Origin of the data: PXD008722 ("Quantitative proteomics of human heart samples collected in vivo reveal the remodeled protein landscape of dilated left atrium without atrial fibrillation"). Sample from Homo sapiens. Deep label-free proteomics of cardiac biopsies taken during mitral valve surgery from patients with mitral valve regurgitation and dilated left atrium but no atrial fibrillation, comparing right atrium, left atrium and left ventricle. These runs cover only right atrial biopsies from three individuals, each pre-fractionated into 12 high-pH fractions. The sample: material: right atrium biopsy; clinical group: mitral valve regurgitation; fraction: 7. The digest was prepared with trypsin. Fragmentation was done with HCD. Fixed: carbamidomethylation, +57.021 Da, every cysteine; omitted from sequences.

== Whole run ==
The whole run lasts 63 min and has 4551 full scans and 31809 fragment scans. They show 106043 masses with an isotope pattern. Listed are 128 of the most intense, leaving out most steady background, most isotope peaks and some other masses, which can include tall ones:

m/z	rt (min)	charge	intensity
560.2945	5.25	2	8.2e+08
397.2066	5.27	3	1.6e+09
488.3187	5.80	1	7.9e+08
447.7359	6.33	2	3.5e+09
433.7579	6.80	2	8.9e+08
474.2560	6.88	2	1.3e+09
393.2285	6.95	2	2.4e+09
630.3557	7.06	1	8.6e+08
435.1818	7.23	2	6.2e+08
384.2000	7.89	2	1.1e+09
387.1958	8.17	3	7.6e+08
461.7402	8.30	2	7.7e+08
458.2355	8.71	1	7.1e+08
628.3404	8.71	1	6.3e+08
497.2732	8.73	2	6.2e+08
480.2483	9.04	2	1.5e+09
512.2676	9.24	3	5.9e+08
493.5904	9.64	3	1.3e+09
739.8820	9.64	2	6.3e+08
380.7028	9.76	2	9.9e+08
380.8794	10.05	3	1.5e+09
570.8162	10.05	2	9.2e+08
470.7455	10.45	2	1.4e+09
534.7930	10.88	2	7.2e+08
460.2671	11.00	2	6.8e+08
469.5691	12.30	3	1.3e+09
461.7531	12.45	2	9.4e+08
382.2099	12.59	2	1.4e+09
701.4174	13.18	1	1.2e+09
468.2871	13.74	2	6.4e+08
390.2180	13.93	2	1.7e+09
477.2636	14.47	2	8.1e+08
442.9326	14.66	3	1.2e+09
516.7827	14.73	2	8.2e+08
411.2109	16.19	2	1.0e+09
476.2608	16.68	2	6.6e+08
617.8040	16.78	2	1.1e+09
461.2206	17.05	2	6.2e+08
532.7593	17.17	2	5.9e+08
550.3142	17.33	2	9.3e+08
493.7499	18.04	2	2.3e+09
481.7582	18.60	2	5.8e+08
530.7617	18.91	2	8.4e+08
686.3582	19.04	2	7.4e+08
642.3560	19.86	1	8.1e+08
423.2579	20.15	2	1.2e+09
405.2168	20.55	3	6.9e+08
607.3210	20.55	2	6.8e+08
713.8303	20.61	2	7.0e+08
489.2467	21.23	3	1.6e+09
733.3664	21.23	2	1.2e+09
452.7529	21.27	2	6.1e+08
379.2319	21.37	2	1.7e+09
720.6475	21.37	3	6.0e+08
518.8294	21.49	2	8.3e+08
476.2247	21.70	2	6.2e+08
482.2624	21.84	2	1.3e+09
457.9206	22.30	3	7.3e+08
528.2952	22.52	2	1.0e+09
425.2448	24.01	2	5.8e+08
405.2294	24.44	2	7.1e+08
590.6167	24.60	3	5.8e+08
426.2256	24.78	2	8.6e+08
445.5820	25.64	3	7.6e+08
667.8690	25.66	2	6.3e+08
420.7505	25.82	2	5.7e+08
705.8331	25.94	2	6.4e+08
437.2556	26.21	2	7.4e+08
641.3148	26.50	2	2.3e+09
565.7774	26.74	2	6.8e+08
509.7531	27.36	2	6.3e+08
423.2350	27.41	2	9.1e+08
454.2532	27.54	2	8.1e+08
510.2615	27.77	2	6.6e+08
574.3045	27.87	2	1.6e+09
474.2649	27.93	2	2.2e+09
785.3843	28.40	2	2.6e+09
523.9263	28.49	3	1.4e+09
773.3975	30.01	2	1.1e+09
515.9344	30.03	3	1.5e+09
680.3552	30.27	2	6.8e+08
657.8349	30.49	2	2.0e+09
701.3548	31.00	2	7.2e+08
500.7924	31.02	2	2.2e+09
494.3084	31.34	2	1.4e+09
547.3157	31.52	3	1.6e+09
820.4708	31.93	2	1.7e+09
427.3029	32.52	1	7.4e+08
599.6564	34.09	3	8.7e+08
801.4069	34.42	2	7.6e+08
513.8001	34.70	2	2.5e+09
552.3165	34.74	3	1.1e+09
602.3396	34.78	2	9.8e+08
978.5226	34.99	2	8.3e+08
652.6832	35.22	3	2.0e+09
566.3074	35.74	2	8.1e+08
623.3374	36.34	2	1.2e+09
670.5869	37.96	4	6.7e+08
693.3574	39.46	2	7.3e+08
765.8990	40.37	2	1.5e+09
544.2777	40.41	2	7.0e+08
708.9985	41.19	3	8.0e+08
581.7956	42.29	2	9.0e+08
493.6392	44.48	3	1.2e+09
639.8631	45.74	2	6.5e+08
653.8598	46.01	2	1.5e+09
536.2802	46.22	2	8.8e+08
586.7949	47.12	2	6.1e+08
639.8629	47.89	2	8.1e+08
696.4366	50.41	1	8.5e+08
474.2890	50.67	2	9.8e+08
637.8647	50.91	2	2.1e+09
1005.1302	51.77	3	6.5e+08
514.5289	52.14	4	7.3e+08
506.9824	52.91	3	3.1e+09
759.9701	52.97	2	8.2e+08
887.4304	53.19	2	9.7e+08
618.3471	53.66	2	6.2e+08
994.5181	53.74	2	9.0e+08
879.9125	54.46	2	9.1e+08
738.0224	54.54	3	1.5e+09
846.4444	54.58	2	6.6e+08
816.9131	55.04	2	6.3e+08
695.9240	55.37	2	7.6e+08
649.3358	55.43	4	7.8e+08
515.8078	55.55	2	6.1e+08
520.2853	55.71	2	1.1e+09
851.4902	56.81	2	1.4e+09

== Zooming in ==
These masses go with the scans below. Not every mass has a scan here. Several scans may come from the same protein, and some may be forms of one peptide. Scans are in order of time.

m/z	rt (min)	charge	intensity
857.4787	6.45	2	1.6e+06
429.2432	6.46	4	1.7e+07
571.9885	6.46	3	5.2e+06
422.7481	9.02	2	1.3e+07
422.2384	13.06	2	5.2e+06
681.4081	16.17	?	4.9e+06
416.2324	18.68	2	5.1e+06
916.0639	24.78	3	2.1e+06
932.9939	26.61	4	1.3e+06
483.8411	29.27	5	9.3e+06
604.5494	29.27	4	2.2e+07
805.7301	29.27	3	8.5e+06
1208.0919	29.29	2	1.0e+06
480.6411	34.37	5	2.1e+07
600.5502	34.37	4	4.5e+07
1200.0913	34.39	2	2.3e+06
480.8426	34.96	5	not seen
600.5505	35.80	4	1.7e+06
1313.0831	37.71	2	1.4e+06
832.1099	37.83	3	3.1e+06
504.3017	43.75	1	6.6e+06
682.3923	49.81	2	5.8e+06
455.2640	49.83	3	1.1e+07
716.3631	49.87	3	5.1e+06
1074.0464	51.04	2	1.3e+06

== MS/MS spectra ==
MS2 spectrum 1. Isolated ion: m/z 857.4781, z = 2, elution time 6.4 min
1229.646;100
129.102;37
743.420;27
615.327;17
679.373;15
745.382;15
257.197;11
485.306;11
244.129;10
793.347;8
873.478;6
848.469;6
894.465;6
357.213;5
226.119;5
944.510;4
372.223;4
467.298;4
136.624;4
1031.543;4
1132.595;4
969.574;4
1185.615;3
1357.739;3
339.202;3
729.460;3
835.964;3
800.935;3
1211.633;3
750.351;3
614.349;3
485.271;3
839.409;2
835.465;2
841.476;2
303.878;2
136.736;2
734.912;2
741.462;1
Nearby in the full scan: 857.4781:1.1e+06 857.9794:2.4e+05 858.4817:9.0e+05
Proposed peptide: IDKKPTSAKPSSTTPR (very high, 99%)
From: Microtubule-associated protein 4 (MAP4, P27816)
Assignments: 1229.65 is y12, 743.42 is y14^2, 615.33 is y12^2, 679.37 is y13^2, 745.38 is y7, 257.20 is internal KK, 485.31 is b4, 244.13 is internal DK, 873.48 is y8, 848.47 is p-H2O^2, 357.21 is b3, 944.51 is y9, 372.22 is internal DKK, 467.30 is b4-H2O, 1031.54 is y10, 1132.60 is y11, 969.57 is b9, 1357.74 is y13, 339.20 is b3-H2O, 800.94 is y15^2, 1211.63 is y12-H2O, 485.27 is internal PTSAK, 841.48 is b8, 734.91 is y14-NH3^2

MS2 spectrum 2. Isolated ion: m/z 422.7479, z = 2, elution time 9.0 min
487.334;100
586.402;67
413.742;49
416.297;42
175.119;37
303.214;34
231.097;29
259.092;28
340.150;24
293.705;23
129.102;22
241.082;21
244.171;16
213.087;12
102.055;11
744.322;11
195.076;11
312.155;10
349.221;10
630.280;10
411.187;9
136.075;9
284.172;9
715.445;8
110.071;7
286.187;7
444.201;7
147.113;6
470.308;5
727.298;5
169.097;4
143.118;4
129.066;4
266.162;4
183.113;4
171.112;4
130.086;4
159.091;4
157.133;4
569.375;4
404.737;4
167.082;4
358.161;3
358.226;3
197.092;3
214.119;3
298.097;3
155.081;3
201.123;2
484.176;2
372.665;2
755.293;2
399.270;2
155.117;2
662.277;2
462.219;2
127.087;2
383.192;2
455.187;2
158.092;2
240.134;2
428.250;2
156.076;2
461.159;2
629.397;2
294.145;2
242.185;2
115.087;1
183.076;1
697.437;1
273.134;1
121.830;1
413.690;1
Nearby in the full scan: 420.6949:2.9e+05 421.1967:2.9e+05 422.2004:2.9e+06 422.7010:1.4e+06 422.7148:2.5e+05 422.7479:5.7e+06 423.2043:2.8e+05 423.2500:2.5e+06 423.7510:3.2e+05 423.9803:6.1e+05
Proposed peptide: EEVAIKR (very high, 99%)
From: Histidine--tRNA ligase, mitochondrial (HARS2, P49590)
Assignments: 487.33 is y4, 586.40 is y5, 413.74 is p-H2O^2, 416.30 is y3, 175.12 is y1, 303.21 is y2, 231.10 is a2, 259.09 is b2, 340.15 is b3-H2O, 293.71 is y5^2, 241.08 is b2-H2O, 244.17 is y4^2, 102.06 is a1, 349.22 is y6-H2O^2, 411.19 is b4-H2O, 715.45 is y6, 286.19 is y2-NH3, 470.31 is y4-NH3, 143.12 is internal VA-CO, 171.11 is internal VA, 569.38 is y5-NH3, 358.16 is b3, 358.23 is y6^2, 399.27 is y3-NH3, 158.09 is y1-NH3, 242.19 is internal IK, 697.44 is y6-H2O

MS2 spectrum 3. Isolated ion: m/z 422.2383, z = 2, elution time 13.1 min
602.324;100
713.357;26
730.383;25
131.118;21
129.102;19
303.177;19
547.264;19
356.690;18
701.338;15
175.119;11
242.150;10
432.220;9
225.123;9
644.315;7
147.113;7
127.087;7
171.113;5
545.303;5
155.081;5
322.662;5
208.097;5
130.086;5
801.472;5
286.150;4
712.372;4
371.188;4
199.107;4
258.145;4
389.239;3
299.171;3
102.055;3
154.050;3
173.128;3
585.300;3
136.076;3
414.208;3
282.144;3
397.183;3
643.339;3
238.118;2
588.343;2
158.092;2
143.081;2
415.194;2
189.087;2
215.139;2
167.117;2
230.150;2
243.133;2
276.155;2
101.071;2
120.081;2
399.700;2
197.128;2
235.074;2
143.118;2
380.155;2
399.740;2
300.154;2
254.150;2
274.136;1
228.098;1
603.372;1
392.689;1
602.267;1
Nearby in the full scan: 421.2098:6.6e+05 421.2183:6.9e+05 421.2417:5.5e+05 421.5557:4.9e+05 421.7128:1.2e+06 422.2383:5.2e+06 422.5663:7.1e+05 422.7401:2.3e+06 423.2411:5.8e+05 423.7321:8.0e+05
Proposed peptide: IQGLEQR (very high, 99%)
From: Paxillin (PXN, P49023)
Assignments: 602.32 is y5, 713.36 is y6-NH3, 730.38 is y6, 303.18 is y2, 356.69 is y6-H2O^2, 175.12 is y1, 242.15 is b2, 432.22 is y3, 225.12 is b2-NH3, 171.11 is internal GL, 545.30 is y4, 286.15 is y2-NH3, 712.37 is y6-H2O, 299.17 is b3, 102.06 is E immonium, 585.30 is y5-NH3, 414.21 is y3-H2O, 282.14 is b3-NH3, 158.09 is y1-NH3, 415.19 is y3-NH3, 215.14 is internal LE-CO, 243.13 is internal LE, 101.07 is Q immonium, 143.12 is internal GL-CO, 300.15 is internal GLE

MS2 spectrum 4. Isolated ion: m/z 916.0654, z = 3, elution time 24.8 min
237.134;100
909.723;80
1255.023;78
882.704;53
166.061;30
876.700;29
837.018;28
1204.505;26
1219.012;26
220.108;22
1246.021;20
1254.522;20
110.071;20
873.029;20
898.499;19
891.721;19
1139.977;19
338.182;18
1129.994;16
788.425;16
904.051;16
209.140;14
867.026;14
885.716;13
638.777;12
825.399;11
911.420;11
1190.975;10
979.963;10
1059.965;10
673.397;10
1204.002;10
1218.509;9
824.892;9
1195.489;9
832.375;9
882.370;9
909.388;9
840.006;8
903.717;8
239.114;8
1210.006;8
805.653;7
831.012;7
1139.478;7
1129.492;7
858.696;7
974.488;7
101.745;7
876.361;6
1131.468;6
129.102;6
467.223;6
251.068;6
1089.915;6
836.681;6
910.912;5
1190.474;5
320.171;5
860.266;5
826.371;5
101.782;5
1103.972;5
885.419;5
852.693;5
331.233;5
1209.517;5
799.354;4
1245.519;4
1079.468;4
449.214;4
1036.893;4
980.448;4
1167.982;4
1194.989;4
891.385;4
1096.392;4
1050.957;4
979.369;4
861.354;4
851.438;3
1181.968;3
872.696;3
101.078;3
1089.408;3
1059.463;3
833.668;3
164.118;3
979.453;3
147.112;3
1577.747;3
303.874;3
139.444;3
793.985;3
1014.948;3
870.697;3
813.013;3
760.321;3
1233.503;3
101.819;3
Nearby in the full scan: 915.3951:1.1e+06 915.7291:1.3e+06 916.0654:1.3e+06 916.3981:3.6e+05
Proposed peptide: none found

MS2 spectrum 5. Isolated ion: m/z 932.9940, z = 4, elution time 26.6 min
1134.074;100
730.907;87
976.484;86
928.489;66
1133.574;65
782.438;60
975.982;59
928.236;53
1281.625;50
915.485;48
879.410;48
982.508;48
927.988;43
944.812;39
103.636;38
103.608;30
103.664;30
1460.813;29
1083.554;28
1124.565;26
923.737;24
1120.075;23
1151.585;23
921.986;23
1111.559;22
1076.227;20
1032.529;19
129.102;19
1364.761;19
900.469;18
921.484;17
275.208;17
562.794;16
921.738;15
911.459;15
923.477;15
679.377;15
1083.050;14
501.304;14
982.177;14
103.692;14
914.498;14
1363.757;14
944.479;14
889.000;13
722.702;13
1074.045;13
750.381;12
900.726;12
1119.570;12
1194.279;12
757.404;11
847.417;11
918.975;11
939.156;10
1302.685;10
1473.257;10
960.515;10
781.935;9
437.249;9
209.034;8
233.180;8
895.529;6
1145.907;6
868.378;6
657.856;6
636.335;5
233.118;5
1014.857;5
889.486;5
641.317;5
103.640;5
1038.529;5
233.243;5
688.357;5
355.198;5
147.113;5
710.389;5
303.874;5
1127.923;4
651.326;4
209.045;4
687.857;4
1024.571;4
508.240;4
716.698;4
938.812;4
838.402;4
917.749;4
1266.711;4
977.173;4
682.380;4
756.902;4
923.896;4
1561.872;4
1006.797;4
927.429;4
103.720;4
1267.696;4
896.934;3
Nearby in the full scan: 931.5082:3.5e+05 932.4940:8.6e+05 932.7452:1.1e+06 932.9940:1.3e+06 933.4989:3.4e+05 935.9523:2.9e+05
Proposed peptide: SAGIARPEEGRPVVSGTGNDITTPPNKELPPSPEKK at M+3 (high, 90%)
From: a variant or close relative of Microtubule-associated protein 4 (MAP4, P27816)
Assignments: 1134.07 is b23^2+i, 730.91 is y13^2, 976.48 is b20^2+i, 928.49 is p-NH3^4+2i, 1133.57 is b23^2, 782.44 is y7, 975.98 is b20^2, 928.24 is p-NH3^4+i, 982.51 is b29^3+i, 927.99 is p-NH3^4, 944.81 is b28^3+i, 1460.81 is y13, 1083.55 is b22^2+i, 1032.53 is b21^2, 129.10 is y1-H2O, 1364.76 is y12+i, 275.21 is y2, 562.79 is b11^2, 911.46 is b9, 679.38 is internal PPNKEL, 1083.05 is b22^2, 501.30 is y4, 982.18 is b29^3, 1363.76 is y12, 944.48 is b28^3, 1074.05 is b22-H2O^2, 1302.69 is b13-H2O, 437.25 is internal PPNK, 895.53 is y8, 636.34 is internal PPSPEK, 355.20 is internal PEK, 147.11 is y1, 710.39 is b14^2, 1024.57 is y9, 508.24 is internal PPSPE, 1266.71 is y11, 682.38 is y12^2, 1561.87 is y14

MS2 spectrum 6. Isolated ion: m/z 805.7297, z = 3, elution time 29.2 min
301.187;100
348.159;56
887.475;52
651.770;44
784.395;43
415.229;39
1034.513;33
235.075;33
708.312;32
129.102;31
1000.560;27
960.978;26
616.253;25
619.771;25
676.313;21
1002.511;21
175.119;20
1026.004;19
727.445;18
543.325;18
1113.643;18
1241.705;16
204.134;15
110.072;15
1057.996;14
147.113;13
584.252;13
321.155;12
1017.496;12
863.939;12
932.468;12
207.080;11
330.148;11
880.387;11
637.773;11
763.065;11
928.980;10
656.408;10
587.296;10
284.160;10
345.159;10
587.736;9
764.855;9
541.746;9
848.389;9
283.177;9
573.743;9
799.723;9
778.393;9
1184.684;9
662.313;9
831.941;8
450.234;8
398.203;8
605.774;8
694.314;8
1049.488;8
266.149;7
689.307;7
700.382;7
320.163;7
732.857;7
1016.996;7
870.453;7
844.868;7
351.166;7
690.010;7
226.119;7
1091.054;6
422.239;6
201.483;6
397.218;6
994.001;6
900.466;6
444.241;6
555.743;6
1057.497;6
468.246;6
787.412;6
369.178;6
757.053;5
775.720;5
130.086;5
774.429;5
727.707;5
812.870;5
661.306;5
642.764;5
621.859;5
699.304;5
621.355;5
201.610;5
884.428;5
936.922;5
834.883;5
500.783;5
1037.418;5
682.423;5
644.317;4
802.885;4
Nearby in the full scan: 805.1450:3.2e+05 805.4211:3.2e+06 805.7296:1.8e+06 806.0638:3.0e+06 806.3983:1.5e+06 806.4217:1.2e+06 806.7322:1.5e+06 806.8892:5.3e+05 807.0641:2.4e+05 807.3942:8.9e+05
Proposed peptide: M[+15.9949]SIFGHSM[+15.9949]GGHGALICALKNPGK (very high, 99%)
From: S-formylglutathione hydrolase (ESD, P10768)
Assignments: 301.19 is y3, 348.16 is b3, 887.48 is y8, 651.77 is b13^2, 784.40 is p-CH4SO^3, 415.23 is y4, 1034.51 is y20^2, 235.08 is b2, 708.31 is b14^2, 129.10 is y1-H2O, 1000.56 is y9, 960.98 is y19^2, 616.25 is b12^2, 1002.51 is y20-CH4SO^2, 1026.00 is y20-NH3^2, 727.45 is y7, 543.33 is y5, 1113.64 is y10, 1241.71 is y12, 204.13 is y2, 110.07 is H immonium, 1058.00 is b20^2, 147.11 is y1, 863.94 is y17^2, 932.47 is y18^2, 207.08 is a2, 330.15 is b3-H2O, 880.39 is b17^2, 928.98 is y19-CH4SO^2, 656.41 is y6, 284.16 is y3-NH3, 345.16 is b6^2, 587.74 is b11^2, 764.86 is b15^2, 283.18 is y3-H2O, 799.72 is p-H2O^3, 1184.68 is y11, 831.94 is y17-CH4SO^2, 398.20 is y4-NH3, 1049.49 is b20-NH3^2, 689.31 is b6, 320.16 is a3, 870.45 is y8-NH3, 844.87 is b16^2, 690.01 is y20^3, 1091.05 is y21^2, 397.22 is y4-H2O, 900.47 is y18-CH4SO^2, 444.24 is y8^2, 130.09 is y1-NH3, 727.71 is y21^3, 642.76 is b13-H2O^2, 621.86 is y12^2+i, 699.30 is b14-H2O^2, 621.36 is y12^2, 936.92 is b18^2, 500.78 is y9^2, 1037.42 is b10

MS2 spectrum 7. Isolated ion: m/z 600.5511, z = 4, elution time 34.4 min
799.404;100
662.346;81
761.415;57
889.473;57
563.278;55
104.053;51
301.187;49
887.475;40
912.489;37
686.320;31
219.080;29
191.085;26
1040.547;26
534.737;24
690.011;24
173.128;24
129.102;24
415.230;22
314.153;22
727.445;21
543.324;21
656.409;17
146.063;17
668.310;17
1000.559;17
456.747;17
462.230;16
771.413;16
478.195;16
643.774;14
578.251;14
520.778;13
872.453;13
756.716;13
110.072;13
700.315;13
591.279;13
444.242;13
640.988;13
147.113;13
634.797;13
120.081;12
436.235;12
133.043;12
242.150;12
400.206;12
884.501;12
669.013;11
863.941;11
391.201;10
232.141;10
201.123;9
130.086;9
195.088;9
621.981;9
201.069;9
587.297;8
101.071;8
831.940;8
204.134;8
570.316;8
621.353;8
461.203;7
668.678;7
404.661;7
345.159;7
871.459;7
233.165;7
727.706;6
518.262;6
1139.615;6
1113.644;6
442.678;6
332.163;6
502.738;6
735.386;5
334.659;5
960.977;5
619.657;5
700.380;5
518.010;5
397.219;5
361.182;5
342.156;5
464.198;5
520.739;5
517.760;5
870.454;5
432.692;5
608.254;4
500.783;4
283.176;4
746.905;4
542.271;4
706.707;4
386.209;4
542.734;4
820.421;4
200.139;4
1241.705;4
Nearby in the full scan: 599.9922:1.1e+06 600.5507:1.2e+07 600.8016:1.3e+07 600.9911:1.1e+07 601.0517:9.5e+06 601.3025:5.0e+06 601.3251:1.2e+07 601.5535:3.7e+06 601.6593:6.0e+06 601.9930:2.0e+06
Compared with scan 6, this peptide measures about 15.99 Da lighter. The peaks in common include scan 6's y9^2, y10, y12, y12^2, y17^2, y19^2, y20^3 and y21^3. Moved by the same mass, divided by the ion's charge: that scan's b2 to 219.08, b3 to 332.16, b12^2 to 608.25, b13^2 to 643.77, b14^2 to 700.32.
Proposed peptide: MSIFGHSM[+15.9949]GGHGALICALKNPGK (very high, 99%)
From: S-formylglutathione hydrolase (ESD, P10768)
Assignments: 104.05 is M immonium, 301.19 is y3, 887.48 is y8, 219.08 is b2, 191.09 is a2, 690.01 is y20^3, 129.10 is y1-H2O, 415.23 is y4, 314.15 is b3-H2O, 727.45 is y7, 543.32 is y5, 656.41 is y6, 1000.56 is y9, 643.77 is b13^2, 756.72 is y22^3, 110.07 is H immonium, 700.32 is b14^2, 444.24 is y8^2, 640.99 is y19^3, 147.11 is y1, 120.08 is F immonium, 133.04 is C(cam) immonium, 242.15 is internal GAL, 863.94 is y17^2, 130.09 is y1-NH3, 621.98 is y18^3, 201.07 is b2-H2O, 831.94 is y17-CH4SO^2, 204.13 is y2, 621.35 is y12^2, 345.16 is internal ICA, 727.71 is y21^3, 518.26 is y20^4+2i, 1113.64 is y10, 332.16 is b3, 960.98 is y19^2, 518.01 is y20^4+i, 397.22 is y4-H2O, 342.16 is internal FGH, 517.76 is y20^4, 870.45 is y8-NH3, 608.25 is b12^2, 500.78 is y9^2, 283.18 is y3-H2O, 746.91 is y15^2, 820.42 is y16^2, 1241.71 is y12
Apparently also in the isolation window: NRPSSGSLIQVVTTEGR, 3+, precursor 600.99. Ions: 232.14 is y2, 361.18 is y3, 462.23 is y4, 542.27 is b5, 563.28 is y5, 662.35 is y6, 686.32 is b7, 761.42 is y7, 799.40 is b8, 889.47 is y8, 912.49 is b9, 1040.55 is b10, 1139.62 is b11

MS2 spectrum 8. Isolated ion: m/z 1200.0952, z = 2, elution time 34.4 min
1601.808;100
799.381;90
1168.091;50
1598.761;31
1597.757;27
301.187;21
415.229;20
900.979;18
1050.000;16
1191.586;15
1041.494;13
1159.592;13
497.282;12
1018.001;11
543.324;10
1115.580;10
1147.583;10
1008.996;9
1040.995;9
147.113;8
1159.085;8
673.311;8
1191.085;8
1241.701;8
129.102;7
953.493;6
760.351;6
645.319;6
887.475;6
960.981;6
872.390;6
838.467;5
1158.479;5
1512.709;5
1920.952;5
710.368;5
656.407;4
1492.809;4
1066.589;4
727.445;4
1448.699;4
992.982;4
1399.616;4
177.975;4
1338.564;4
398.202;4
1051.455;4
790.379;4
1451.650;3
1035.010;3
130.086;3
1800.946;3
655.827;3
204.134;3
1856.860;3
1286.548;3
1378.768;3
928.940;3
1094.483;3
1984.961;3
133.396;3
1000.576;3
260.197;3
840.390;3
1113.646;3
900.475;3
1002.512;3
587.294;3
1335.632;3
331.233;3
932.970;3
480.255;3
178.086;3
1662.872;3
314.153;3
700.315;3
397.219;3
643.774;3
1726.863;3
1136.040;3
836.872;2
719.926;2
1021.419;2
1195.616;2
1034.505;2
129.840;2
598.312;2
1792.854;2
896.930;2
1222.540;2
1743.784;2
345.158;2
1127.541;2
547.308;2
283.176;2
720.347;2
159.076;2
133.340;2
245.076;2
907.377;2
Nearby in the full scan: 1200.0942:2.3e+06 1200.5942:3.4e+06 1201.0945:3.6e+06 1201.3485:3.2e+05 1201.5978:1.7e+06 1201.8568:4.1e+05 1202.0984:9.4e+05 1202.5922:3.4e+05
The same neutral mass as scan 7, at another charge and at about the same time. The peaks in common include scan 7's y4, y5, y6, y7, y8, y10, y12 and y19^2.
Proposed peptide: MSIFGHSM[+15.9949]GGHGALICALKNPGK (very high, 99%)
From: S-formylglutathione hydrolase (ESD, P10768)
Assignments: 1168.09 is p-CH4SO^2, 301.19 is y3, 415.23 is y4, 1050.00 is b20^2, 1191.59 is p-NH3^2, 1041.49 is b20-NH3^2, 543.32 is y5, 1041.00 is b20-H2O^2, 147.11 is y1, 673.31 is b6, 1191.09 is p-H2O^2, 1241.70 is y12, 129.10 is y1-H2O, 760.35 is b7, 645.32 is a6, 887.48 is y8, 960.98 is y19^2, 872.39 is b17^2, 1158.48 is b11, 1512.71 is b15, 1920.95 is y19, 656.41 is y6, 1492.81 is y15, 727.45 is y7, 1448.70 is b15-CH4SO, 992.98 is b19^2, 1399.62 is b14, 398.20 is y4-NH3, 1035.01 is y20^2+i, 130.09 is y1-NH3, 204.13 is y2, 1856.86 is b18, 1286.55 is b13, 1378.77 is y13, 928.94 is b18^2, 1094.48 is b11-CH4SO, 1984.96 is b19, 1113.65 is y10, 1002.51 is y20-CH4SO^2, 1335.63 is b14-CH4SO, 1662.87 is y17-CH4SO, 314.15 is b3-H2O, 700.32 is b14^2, 397.22 is y4-H2O, 643.77 is b13^2, 1726.86 is y17, 836.87 is b16^2, 1021.42 is b10, 1034.51 is y20^2, 1792.85 is b18-CH4SO, 1222.54 is b13-CH4SO, 1743.78 is b17, 345.16 is internal ICA, 283.18 is y3-H2O, 907.38 is b8

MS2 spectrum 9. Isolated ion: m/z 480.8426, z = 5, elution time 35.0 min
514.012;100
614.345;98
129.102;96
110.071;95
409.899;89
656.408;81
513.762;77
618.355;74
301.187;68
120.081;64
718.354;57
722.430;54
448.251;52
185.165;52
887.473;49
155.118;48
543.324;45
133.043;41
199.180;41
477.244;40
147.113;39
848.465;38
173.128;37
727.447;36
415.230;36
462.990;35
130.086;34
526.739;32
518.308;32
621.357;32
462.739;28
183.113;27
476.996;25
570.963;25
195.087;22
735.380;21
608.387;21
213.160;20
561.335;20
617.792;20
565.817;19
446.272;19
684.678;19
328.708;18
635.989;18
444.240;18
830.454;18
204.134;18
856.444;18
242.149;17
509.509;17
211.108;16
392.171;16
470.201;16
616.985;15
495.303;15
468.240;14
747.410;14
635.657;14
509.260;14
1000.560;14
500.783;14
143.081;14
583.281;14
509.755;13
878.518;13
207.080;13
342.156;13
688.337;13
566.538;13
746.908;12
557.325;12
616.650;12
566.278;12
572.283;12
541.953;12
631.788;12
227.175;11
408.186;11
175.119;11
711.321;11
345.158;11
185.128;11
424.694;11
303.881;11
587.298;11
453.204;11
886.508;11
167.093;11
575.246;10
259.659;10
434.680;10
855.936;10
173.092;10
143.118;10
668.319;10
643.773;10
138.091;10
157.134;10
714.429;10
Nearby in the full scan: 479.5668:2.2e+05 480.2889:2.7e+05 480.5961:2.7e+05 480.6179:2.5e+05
Proposed peptide: M[+15.9949]SIFGHSMGGHGALICALKNPGK at M+1 (high, 85%) / MSIFGHSM[+15.9949]GGHGALICALKNPGK at M+1 (very low, 10%)
The doubt is over which residue is modified.
From: S-formylglutathione hydrolase (ESD, P10768)
Assignments, assuming the first: 129.10 is y1-H2O, 110.07 is H immonium, 656.41 is y6, 301.19 is y3, 120.08 is F immonium, 887.47 is y8, 543.32 is y5, 133.04 is C(cam) immonium, 147.11 is y1, 727.45 is y7, 415.23 is y4, 130.09 is y1-NH3, 621.36 is y12^2, 570.96 is y17^3, 684.68 is y20^3, 328.71 is y6^2, 635.99 is y19^3+i, 444.24 is y8^2, 204.13 is y2, 856.44 is y17^2+i, 242.15 is internal GAL, 616.99 is y18^3+i, 747.41 is y15^2+i, 635.66 is y19^3, 1000.56 is y9, 500.78 is y9^2, 207.08 is a2, 342.16 is internal FGH, 746.91 is y15^2, 557.33 is y10^2, 616.65 is y18^3, 541.95 is y16^3, 345.16 is b6^2, 855.94 is y17^2, 643.77 is b13^2

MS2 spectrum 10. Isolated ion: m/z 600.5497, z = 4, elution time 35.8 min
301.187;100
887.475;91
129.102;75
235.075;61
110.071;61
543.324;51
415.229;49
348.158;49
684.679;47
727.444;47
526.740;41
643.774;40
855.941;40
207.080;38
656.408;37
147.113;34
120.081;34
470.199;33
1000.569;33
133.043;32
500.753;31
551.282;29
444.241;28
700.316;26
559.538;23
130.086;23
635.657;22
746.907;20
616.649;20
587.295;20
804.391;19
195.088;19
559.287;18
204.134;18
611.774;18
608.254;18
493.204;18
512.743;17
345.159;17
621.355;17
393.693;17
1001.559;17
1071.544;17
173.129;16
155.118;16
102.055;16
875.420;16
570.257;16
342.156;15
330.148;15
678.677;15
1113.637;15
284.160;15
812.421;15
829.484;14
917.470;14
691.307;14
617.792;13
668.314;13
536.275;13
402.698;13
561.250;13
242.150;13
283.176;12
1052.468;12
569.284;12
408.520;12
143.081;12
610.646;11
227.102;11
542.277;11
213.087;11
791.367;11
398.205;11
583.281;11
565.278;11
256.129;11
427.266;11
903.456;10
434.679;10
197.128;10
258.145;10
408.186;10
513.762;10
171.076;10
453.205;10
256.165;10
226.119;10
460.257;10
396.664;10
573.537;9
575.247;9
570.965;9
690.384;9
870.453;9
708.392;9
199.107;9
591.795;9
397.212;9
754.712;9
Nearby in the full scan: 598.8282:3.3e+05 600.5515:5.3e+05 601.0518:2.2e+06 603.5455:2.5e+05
The same precursor as scan 7. A modification may sit on another residue here, which would move the fragments between the two sites. Shared peaks include that scan's y6, y7, y8, y8^2, y9, y10, y12^2 and y15^2.
Proposed peptide: M[+15.9949]SIFGHSMGGHGALICALKNPGK (very high, 99%)
From: S-formylglutathione hydrolase (ESD, P10768)
Assignments: 301.19 is y3, 887.48 is y8, 129.10 is y1-H2O, 235.08 is b2, 110.07 is H immonium, 543.32 is y5, 415.23 is y4, 348.16 is b3, 684.68 is y20^3, 727.44 is y7, 643.77 is b13^2, 855.94 is y17^2, 207.08 is a2, 656.41 is y6, 147.11 is y1, 120.08 is F immonium, 1000.57 is y9, 133.04 is C(cam) immonium, 444.24 is y8^2, 700.32 is b14^2, 130.09 is y1-NH3, 635.66 is y19^3, 746.91 is y15^2, 616.65 is y18^3, 195.09 is internal GH, 204.13 is y2, 608.25 is b12^2, 345.16 is b6^2, 621.36 is y12^2, 342.16 is internal FGH, 330.15 is b3-H2O, 1113.64 is y10, 284.16 is y3-NH3, 812.42 is y16^2, 691.31 is b14-H2O^2, 242.15 is internal GAL, 283.18 is y3-H2O, 398.21 is y4-NH3, 427.27 is internal ALKN, 513.76 is y20^4, 171.08 is b2-CH4SO, 460.26 is y13^3, 570.97 is y17^3, 870.45 is y8-NH3

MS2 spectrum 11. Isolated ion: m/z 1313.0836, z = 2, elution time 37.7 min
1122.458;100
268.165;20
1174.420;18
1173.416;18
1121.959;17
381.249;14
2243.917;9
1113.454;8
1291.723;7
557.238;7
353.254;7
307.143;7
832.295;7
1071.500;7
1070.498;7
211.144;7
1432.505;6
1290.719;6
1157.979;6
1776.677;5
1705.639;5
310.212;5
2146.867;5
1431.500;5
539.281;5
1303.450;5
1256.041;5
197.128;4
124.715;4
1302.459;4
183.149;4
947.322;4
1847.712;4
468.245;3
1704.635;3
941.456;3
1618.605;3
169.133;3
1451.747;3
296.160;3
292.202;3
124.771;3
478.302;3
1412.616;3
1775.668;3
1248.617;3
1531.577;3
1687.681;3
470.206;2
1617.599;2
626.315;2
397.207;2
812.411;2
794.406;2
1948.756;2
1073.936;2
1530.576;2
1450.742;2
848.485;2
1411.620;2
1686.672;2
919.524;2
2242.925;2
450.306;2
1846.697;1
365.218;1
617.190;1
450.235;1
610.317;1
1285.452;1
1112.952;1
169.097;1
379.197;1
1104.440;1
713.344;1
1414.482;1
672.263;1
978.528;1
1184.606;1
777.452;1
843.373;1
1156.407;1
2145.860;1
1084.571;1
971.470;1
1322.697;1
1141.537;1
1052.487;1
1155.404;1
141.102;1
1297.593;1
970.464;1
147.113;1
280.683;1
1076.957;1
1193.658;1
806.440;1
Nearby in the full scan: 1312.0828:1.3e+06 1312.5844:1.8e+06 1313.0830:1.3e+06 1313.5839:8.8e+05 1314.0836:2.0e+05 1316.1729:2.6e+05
Proposed peptide: IPVAPPTTAASSVEEPEDCDSYCK at M+2 (very high, 99%)
From: Netrin-1 (NTN1, O95631)
Assignments: 1122.46 is y20^2+i, 268.17 is internal PVA, 1174.42 is y9+i, 1173.42 is y9, 1121.96 is y20^2, 381.25 is b4, 2243.92 is y20+i, 1113.45 is y20-NH3^2, 557.24 is y4, 353.25 is a4, 307.14 is y2, 832.30 is y6, 211.14 is b2, 1432.51 is y11+i, 1776.68 is y15+i, 1705.64 is y14+i, 310.21 is b3, 2146.87 is y19+i, 1431.50 is y11, 539.28 is internal PPTTAA, 1302.46 is y10, 183.15 is a2, 947.32 is y7, 1847.71 is y16+i, 468.25 is internal PPTTA, 1704.64 is y14, 1618.61 is y13+i, 1451.75 is b15+i, 296.16 is internal PPT, 292.20 is b3-H2O, 478.30 is b5, 1775.67 is y15, 1531.58 is y12+i, 470.21 is y3, 1617.60 is y13, 397.21 is internal PPTT, 1530.58 is y12, 1450.74 is b15, 848.49 is b9, 919.52 is b10, 2242.93 is y20, 450.31 is a5, 1846.70 is y16, 365.22 is internal PVAP, 617.19 is internal PEDCD, 1112.95 is y20-H2O^2, 1414.48 is y11-NH3, 672.26 is y5, 777.45 is b8, 1156.41 is y9-H2O+i, 2145.86 is y19, 1155.40 is y9-H2O, 147.11 is y1

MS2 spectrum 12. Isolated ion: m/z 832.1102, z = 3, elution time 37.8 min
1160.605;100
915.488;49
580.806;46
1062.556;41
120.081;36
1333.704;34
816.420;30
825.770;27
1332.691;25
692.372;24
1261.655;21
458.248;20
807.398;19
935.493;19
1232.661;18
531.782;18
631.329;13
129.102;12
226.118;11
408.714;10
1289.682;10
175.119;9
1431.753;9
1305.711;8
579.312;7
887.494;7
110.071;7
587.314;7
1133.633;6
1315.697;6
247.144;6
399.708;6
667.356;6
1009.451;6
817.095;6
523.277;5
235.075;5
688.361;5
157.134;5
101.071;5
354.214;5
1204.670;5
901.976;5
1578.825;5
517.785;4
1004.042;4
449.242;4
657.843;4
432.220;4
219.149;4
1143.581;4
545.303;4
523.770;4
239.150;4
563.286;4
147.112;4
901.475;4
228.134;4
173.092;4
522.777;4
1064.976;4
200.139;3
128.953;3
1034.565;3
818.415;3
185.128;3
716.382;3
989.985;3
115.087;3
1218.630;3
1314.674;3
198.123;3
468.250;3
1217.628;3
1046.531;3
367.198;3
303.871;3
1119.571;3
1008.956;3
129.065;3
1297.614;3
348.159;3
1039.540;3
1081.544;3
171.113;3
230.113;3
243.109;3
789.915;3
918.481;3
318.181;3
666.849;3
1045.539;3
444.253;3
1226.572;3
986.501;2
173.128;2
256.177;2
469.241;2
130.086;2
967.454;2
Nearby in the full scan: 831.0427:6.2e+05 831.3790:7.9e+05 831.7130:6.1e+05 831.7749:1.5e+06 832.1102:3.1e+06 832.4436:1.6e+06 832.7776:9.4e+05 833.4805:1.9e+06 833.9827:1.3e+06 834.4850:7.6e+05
Proposed peptide: VRTTETQVFVATPQKN[+0.9840]FLQER at M+1 (high, 90%)
From: Histidine--tRNA ligase, mitochondrial (HARS2, P49590)
Assignments: 1160.61 is y9, 915.49 is b8, 580.81 is y9^2, 1062.56 is b9, 120.08 is b2-NH3^2, 1333.70 is b12, 816.42 is b7, 825.77 is p-H2O^3, 1332.69 is y11, 692.37 is y5, 1261.66 is y10, 458.25 is b8^2, 807.40 is y6, 935.49 is y7, 1232.66 is b11, 531.78 is b9^2, 631.33 is y10^2, 226.12 is internal PQ, 408.71 is b7^2, 175.12 is y1, 1431.75 is y12, 1305.71 is a12, 887.49 is a8, 587.31 is b5, 1315.70 is b12-H2O, 247.14 is internal VF, 399.71 is b7-H2O^2, 667.36 is b12^2, 523.28 is b9-H2O^2+i, 688.36 is b6, 101.07 is Q immonium, 354.21 is internal PQK, 1204.67 is a11, 901.98 is b16^2+i, 1578.83 is y13, 449.24 is b8-H2O^2, 657.84 is y11-H2O^2, 432.22 is y3, 219.15 is internal VF-CO, 1143.58 is y9-NH3, 545.30 is y4, 523.77 is y8-NH3^2, 239.15 is b2-NH3, 901.48 is b16^2, 228.13 is internal QV, 173.09 is internal AT, 522.78 is b9-H2O^2, 200.14 is internal QV-CO, 1034.57 is a9, 716.38 is y12^2, 1314.67 is y11-H2O, 198.12 is internal PQ-CO, 468.25 is y7^2, 1046.53 is y8-NH3, 1119.57 is y19^2, 171.11 is internal VA, 230.11 is internal TQ, 789.92 is y13^2, 318.18 is internal FVA, 666.85 is y11^2, 1045.54 is b9-NH3, 256.18 is b2, 469.24 is internal PQKN[+0.9840]

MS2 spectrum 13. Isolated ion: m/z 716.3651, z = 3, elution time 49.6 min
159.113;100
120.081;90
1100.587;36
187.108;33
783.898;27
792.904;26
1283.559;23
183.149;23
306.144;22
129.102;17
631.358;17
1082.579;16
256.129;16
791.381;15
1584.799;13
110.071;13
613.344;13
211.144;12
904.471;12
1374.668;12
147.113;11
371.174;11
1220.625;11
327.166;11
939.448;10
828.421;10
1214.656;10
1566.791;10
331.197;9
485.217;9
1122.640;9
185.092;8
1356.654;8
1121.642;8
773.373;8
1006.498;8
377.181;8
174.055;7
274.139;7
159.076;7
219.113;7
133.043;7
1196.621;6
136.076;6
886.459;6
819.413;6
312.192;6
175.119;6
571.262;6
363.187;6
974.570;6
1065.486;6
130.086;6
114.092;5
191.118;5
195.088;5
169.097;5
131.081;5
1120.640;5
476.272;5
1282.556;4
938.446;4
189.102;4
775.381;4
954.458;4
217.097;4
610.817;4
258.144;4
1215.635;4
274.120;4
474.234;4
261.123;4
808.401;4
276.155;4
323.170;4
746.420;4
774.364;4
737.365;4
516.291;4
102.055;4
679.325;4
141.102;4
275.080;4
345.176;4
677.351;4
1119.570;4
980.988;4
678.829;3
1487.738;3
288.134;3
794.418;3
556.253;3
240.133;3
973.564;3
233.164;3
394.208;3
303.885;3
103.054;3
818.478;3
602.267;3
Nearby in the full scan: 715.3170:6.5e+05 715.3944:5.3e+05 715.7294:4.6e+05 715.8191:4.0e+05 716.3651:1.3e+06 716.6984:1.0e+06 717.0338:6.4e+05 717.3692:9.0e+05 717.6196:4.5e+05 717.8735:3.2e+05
Proposed peptide: SVSAFAPICNPVLCPW[+15.9949]GKK (moderate, 70%)
From: S-formylglutathione hydrolase (ESD, P10768), if the peptide is right
Assignments: 159.11 is a2, 120.08 is F immonium, 1100.59 is y9, 187.11 is b2, 792.90 is y13^2, 183.15 is internal PI-CO, 306.14 is internal SAF, 129.10 is y1-H2O, 631.36 is y5, 256.13 is b3-H2O, 791.38 is y6, 1584.80 is y13, 211.14 is internal PI, 904.47 is y7, 1374.67 is y11, 147.11 is y1, 371.17 is internal PIC, 327.17 is b4-H2O, 828.42 is y14^2, 485.22 is internal PICN, 377.18 is internal SAFA, 274.14 is b3, 159.08 is internal SA, 219.11 is internal AF, 133.04 is C(cam) immonium, 130.09 is y1-NH3, 191.12 is internal AF-CO, 169.10 is b2-H2O, 131.08 is internal SA-CO, 258.14 is internal VSA, 274.12 is internal IC, 474.23 is b5-H2O, 774.36 is y6-NH3, 516.29 is y4-H2O, 679.33 is y11-NH3^2, 275.08 is internal CN, 345.18 is b4, 980.99 is y17^2, 1487.74 is y12, 288.13 is internal SAF-H2O, 240.13 is internal VSA-H2O

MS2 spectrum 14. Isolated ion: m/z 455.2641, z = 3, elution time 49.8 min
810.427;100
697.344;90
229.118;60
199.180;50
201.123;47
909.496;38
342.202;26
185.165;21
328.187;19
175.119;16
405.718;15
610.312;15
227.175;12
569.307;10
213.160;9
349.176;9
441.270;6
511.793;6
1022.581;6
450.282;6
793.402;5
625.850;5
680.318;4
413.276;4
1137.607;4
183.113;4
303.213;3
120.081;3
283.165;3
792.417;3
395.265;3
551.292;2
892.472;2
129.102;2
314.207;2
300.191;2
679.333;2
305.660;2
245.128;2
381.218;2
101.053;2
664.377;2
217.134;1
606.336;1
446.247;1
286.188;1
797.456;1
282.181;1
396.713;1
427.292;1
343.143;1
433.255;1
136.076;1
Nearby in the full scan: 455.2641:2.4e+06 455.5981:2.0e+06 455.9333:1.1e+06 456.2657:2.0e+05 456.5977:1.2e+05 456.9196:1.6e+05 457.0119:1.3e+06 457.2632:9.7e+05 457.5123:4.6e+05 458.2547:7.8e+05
Proposed peptide: ILDLVISCFKR (very high, 99%)
From: Histidine--tRNA ligase, mitochondrial (HARS2, P49590)
Assignments: 810.43 is y6, 697.34 is y5, 229.12 is internal LD, 199.18 is a2, 201.12 is internal IS, 909.50 is y7, 342.20 is b3, 185.17 is internal LV-CO, 328.19 is internal DLV, 175.12 is y1, 405.72 is y6^2, 610.31 is y4, 227.18 is b2, 569.31 is y9^2, 213.16 is internal LV, 349.18 is y5^2, 441.27 is internal LDLV, 511.79 is y8^2, 1022.58 is y8, 450.28 is y3, 793.40 is y6-NH3, 625.85 is y10^2, 680.32 is y5-NH3, 413.28 is internal LVIS, 1137.61 is y9, 183.11 is internal IS-H2O, 303.21 is y2, 120.08 is F immonium, 792.42 is y6-H2O, 892.47 is y7-NH3, 314.21 is a3, 300.19 is internal VIS, 679.33 is y5-H2O, 305.66 is y4^2, 217.13 is y3-NH3^2, 446.25 is y7-H2O^2, 286.19 is y2-NH3, 282.18 is internal VIS-H2O, 396.71 is y6-H2O^2, 433.26 is y3-NH3

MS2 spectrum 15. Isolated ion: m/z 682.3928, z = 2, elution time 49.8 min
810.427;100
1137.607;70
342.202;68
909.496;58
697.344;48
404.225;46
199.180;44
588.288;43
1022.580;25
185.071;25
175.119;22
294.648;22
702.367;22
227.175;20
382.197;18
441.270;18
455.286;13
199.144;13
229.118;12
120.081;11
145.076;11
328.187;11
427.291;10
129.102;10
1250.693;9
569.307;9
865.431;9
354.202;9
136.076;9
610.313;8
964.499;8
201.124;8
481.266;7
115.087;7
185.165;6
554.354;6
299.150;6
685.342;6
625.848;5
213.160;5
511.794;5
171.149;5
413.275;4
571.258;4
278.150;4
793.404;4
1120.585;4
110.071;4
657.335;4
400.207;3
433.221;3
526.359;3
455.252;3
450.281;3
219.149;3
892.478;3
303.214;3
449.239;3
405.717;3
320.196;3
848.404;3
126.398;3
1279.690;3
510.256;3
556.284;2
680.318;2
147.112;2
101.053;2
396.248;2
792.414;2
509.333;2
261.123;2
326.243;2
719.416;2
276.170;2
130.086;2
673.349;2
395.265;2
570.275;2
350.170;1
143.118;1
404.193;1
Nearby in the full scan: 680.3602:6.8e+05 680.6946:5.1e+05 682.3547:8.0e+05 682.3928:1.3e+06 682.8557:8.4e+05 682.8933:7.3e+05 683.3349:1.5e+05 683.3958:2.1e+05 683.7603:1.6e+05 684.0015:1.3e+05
The same neutral mass as scan 14, at another charge and at about the same time. Recurring here: that scan's y6, y6^2, y7, y8, y8^2, y9, y9^2 and y10^2.
Proposed peptide: ILDLVISCFKR (very high, 99%)
From: Histidine--tRNA ligase, mitochondrial (HARS2, P49590)
Assignments: 810.43 is y6, 1137.61 is y9, 342.20 is b3, 909.50 is y7, 697.34 is y5, 199.18 is a2, 1022.58 is y8, 175.12 is y1, 227.18 is b2, 441.27 is internal LDLV, 455.29 is b4, 229.12 is internal LD, 120.08 is F immonium, 328.19 is internal DLV, 427.29 is a4, 1250.69 is y10, 569.31 is y9^2, 610.31 is y4, 201.12 is internal IS, 185.17 is internal LV-CO, 554.35 is b5, 625.85 is y10^2, 213.16 is internal LV, 511.79 is y8^2, 413.28 is internal LVIS, 793.40 is y6-NH3, 1120.59 is y9-NH3, 526.36 is a5, 455.25 is y7^2, 450.28 is y3, 892.48 is y7-NH3, 303.21 is y2, 405.72 is y6^2, 680.32 is y5-NH3, 792.41 is y6-H2O, 326.24 is internal LVI, 276.17 is internal FK

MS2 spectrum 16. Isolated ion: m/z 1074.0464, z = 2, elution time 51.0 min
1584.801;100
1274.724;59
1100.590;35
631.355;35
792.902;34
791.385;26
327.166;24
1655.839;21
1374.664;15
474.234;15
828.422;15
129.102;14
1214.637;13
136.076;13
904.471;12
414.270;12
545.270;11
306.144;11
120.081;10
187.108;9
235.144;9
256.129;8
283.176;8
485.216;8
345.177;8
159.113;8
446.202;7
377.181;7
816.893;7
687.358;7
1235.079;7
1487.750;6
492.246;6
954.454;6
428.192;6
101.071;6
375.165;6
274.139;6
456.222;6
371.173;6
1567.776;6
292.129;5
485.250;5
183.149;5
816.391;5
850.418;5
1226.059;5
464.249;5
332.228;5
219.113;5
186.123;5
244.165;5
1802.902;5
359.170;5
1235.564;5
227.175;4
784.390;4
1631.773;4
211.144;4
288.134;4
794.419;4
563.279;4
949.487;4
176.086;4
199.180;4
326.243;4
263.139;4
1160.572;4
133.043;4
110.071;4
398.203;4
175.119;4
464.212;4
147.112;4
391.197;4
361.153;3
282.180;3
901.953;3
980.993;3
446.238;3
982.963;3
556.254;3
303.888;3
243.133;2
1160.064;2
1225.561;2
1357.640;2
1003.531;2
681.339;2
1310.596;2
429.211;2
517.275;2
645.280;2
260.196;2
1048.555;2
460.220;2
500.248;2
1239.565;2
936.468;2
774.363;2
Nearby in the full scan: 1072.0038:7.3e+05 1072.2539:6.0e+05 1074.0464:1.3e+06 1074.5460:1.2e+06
Proposed peptide: SVSAFAPICNPVLCPW[+15.9949]GKK (moderate, 70%)
From: S-formylglutathione hydrolase (ESD, P10768), if the peptide is right
Assignments: 1584.80 is y13, 1100.59 is y9, 631.36 is y5, 792.90 is y13^2, 791.39 is y6, 327.17 is b4-H2O, 1655.84 is y14, 1374.66 is y11, 474.23 is b5-H2O, 828.42 is y14^2, 129.10 is y1-H2O, 1214.64 is y10, 904.47 is y7, 545.27 is b6-H2O, 306.14 is internal SAF, 120.08 is F immonium, 187.11 is b2, 256.13 is b3-H2O, 485.22 is internal PICN, 345.18 is b4, 159.11 is a2, 377.18 is internal SAFA, 1487.75 is y12, 492.25 is b5, 274.14 is b3, 371.17 is internal PIC, 1567.78 is y13-NH3, 485.25 is internal PW[+15.9949]GK, 183.15 is internal PI-CO, 464.25 is a5, 332.23 is y3, 219.11 is internal AF, 186.12 is internal GK, 1802.90 is y15, 784.39 is y13-NH3^2, 211.14 is internal PI, 288.13 is internal SAF-H2O, 563.28 is b6, 133.04 is C(cam) immonium, 147.11 is y1, 282.18 is internal API, 901.95 is y15^2, 980.99 is y17^2, 1357.64 is y11-NH3, 1003.53 is y8, 681.34 is internal PICNPV, 517.28 is y4-NH3, 774.36 is y6-NH3

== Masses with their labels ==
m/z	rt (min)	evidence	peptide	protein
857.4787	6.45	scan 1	IDKKPTSAKPSSTTPR	MAP4
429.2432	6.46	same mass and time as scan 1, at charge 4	IDKKPTSAKPSSTTPR	MAP4
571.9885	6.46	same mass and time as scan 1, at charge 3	IDKKPTSAKPSSTTPR	MAP4
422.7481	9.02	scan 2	EEVAIKR	HARS2
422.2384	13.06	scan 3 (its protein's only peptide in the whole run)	IQGLEQR	PXN (rests on one peptide)
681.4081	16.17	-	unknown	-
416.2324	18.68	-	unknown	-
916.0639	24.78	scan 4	unknown	-
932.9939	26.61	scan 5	SAGIARPEEGRPVVSGTGNDITTPPNKELPPSPEKK at M+3	a variant or close relative of MAP4
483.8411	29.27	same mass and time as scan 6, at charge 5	M[+15.9949]SIFGHSM[+15.9949]GGHGALICALKNPGK	ESD
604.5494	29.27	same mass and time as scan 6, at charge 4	M[+15.9949]SIFGHSM[+15.9949]GGHGALICALKNPGK	ESD
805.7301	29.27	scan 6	M[+15.9949]SIFGHSM[+15.9949]GGHGALICALKNPGK	ESD
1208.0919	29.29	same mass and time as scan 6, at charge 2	M[+15.9949]SIFGHSM[+15.9949]GGHGALICALKNPGK	ESD
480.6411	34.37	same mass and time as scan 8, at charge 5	MSIFGHSM[+15.9949]GGHGALICALKNPGK	ESD
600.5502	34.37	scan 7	MSIFGHSM[+15.9949]GGHGALICALKNPGK	ESD
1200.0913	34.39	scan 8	MSIFGHSM[+15.9949]GGHGALICALKNPGK	ESD
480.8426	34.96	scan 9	M[+15.9949]SIFGHSMGGHGALICALKNPGK at M+1 (site uncertain)	ESD
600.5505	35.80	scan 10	M[+15.9949]SIFGHSMGGHGALICALKNPGK	ESD
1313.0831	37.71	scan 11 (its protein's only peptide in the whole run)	IPVAPPTTAASSVEEPEDCDSYCK at M+2	NTN1 (rests on one peptide)
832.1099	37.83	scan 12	VRTTETQVFVATPQKN[+0.9840]FLQER at M+1	HARS2
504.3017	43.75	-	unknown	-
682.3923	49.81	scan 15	ILDLVISCFKR	HARS2
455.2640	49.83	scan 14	ILDLVISCFKR	HARS2
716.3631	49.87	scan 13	SVSAFAPICNPVLCPW[+15.9949]GKK (uncertain)	ESD, if the peptide is right
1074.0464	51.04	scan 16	SVSAFAPICNPVLCPW[+15.9949]GKK (uncertain)	ESD, if the peptide is right

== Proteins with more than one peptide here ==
- Scans 1 and 5: 2 peptides of Microtubule-associated protein 4 (MAP4, P27816) or of its close relatives.
- Scans 2, 12, 14 and 15: 3 peptides of Histidine--tRNA ligase, mitochondrial (HARS2, P49590). These scans cover residues 77-87, 405-425 and 486-492 of its 506 residues.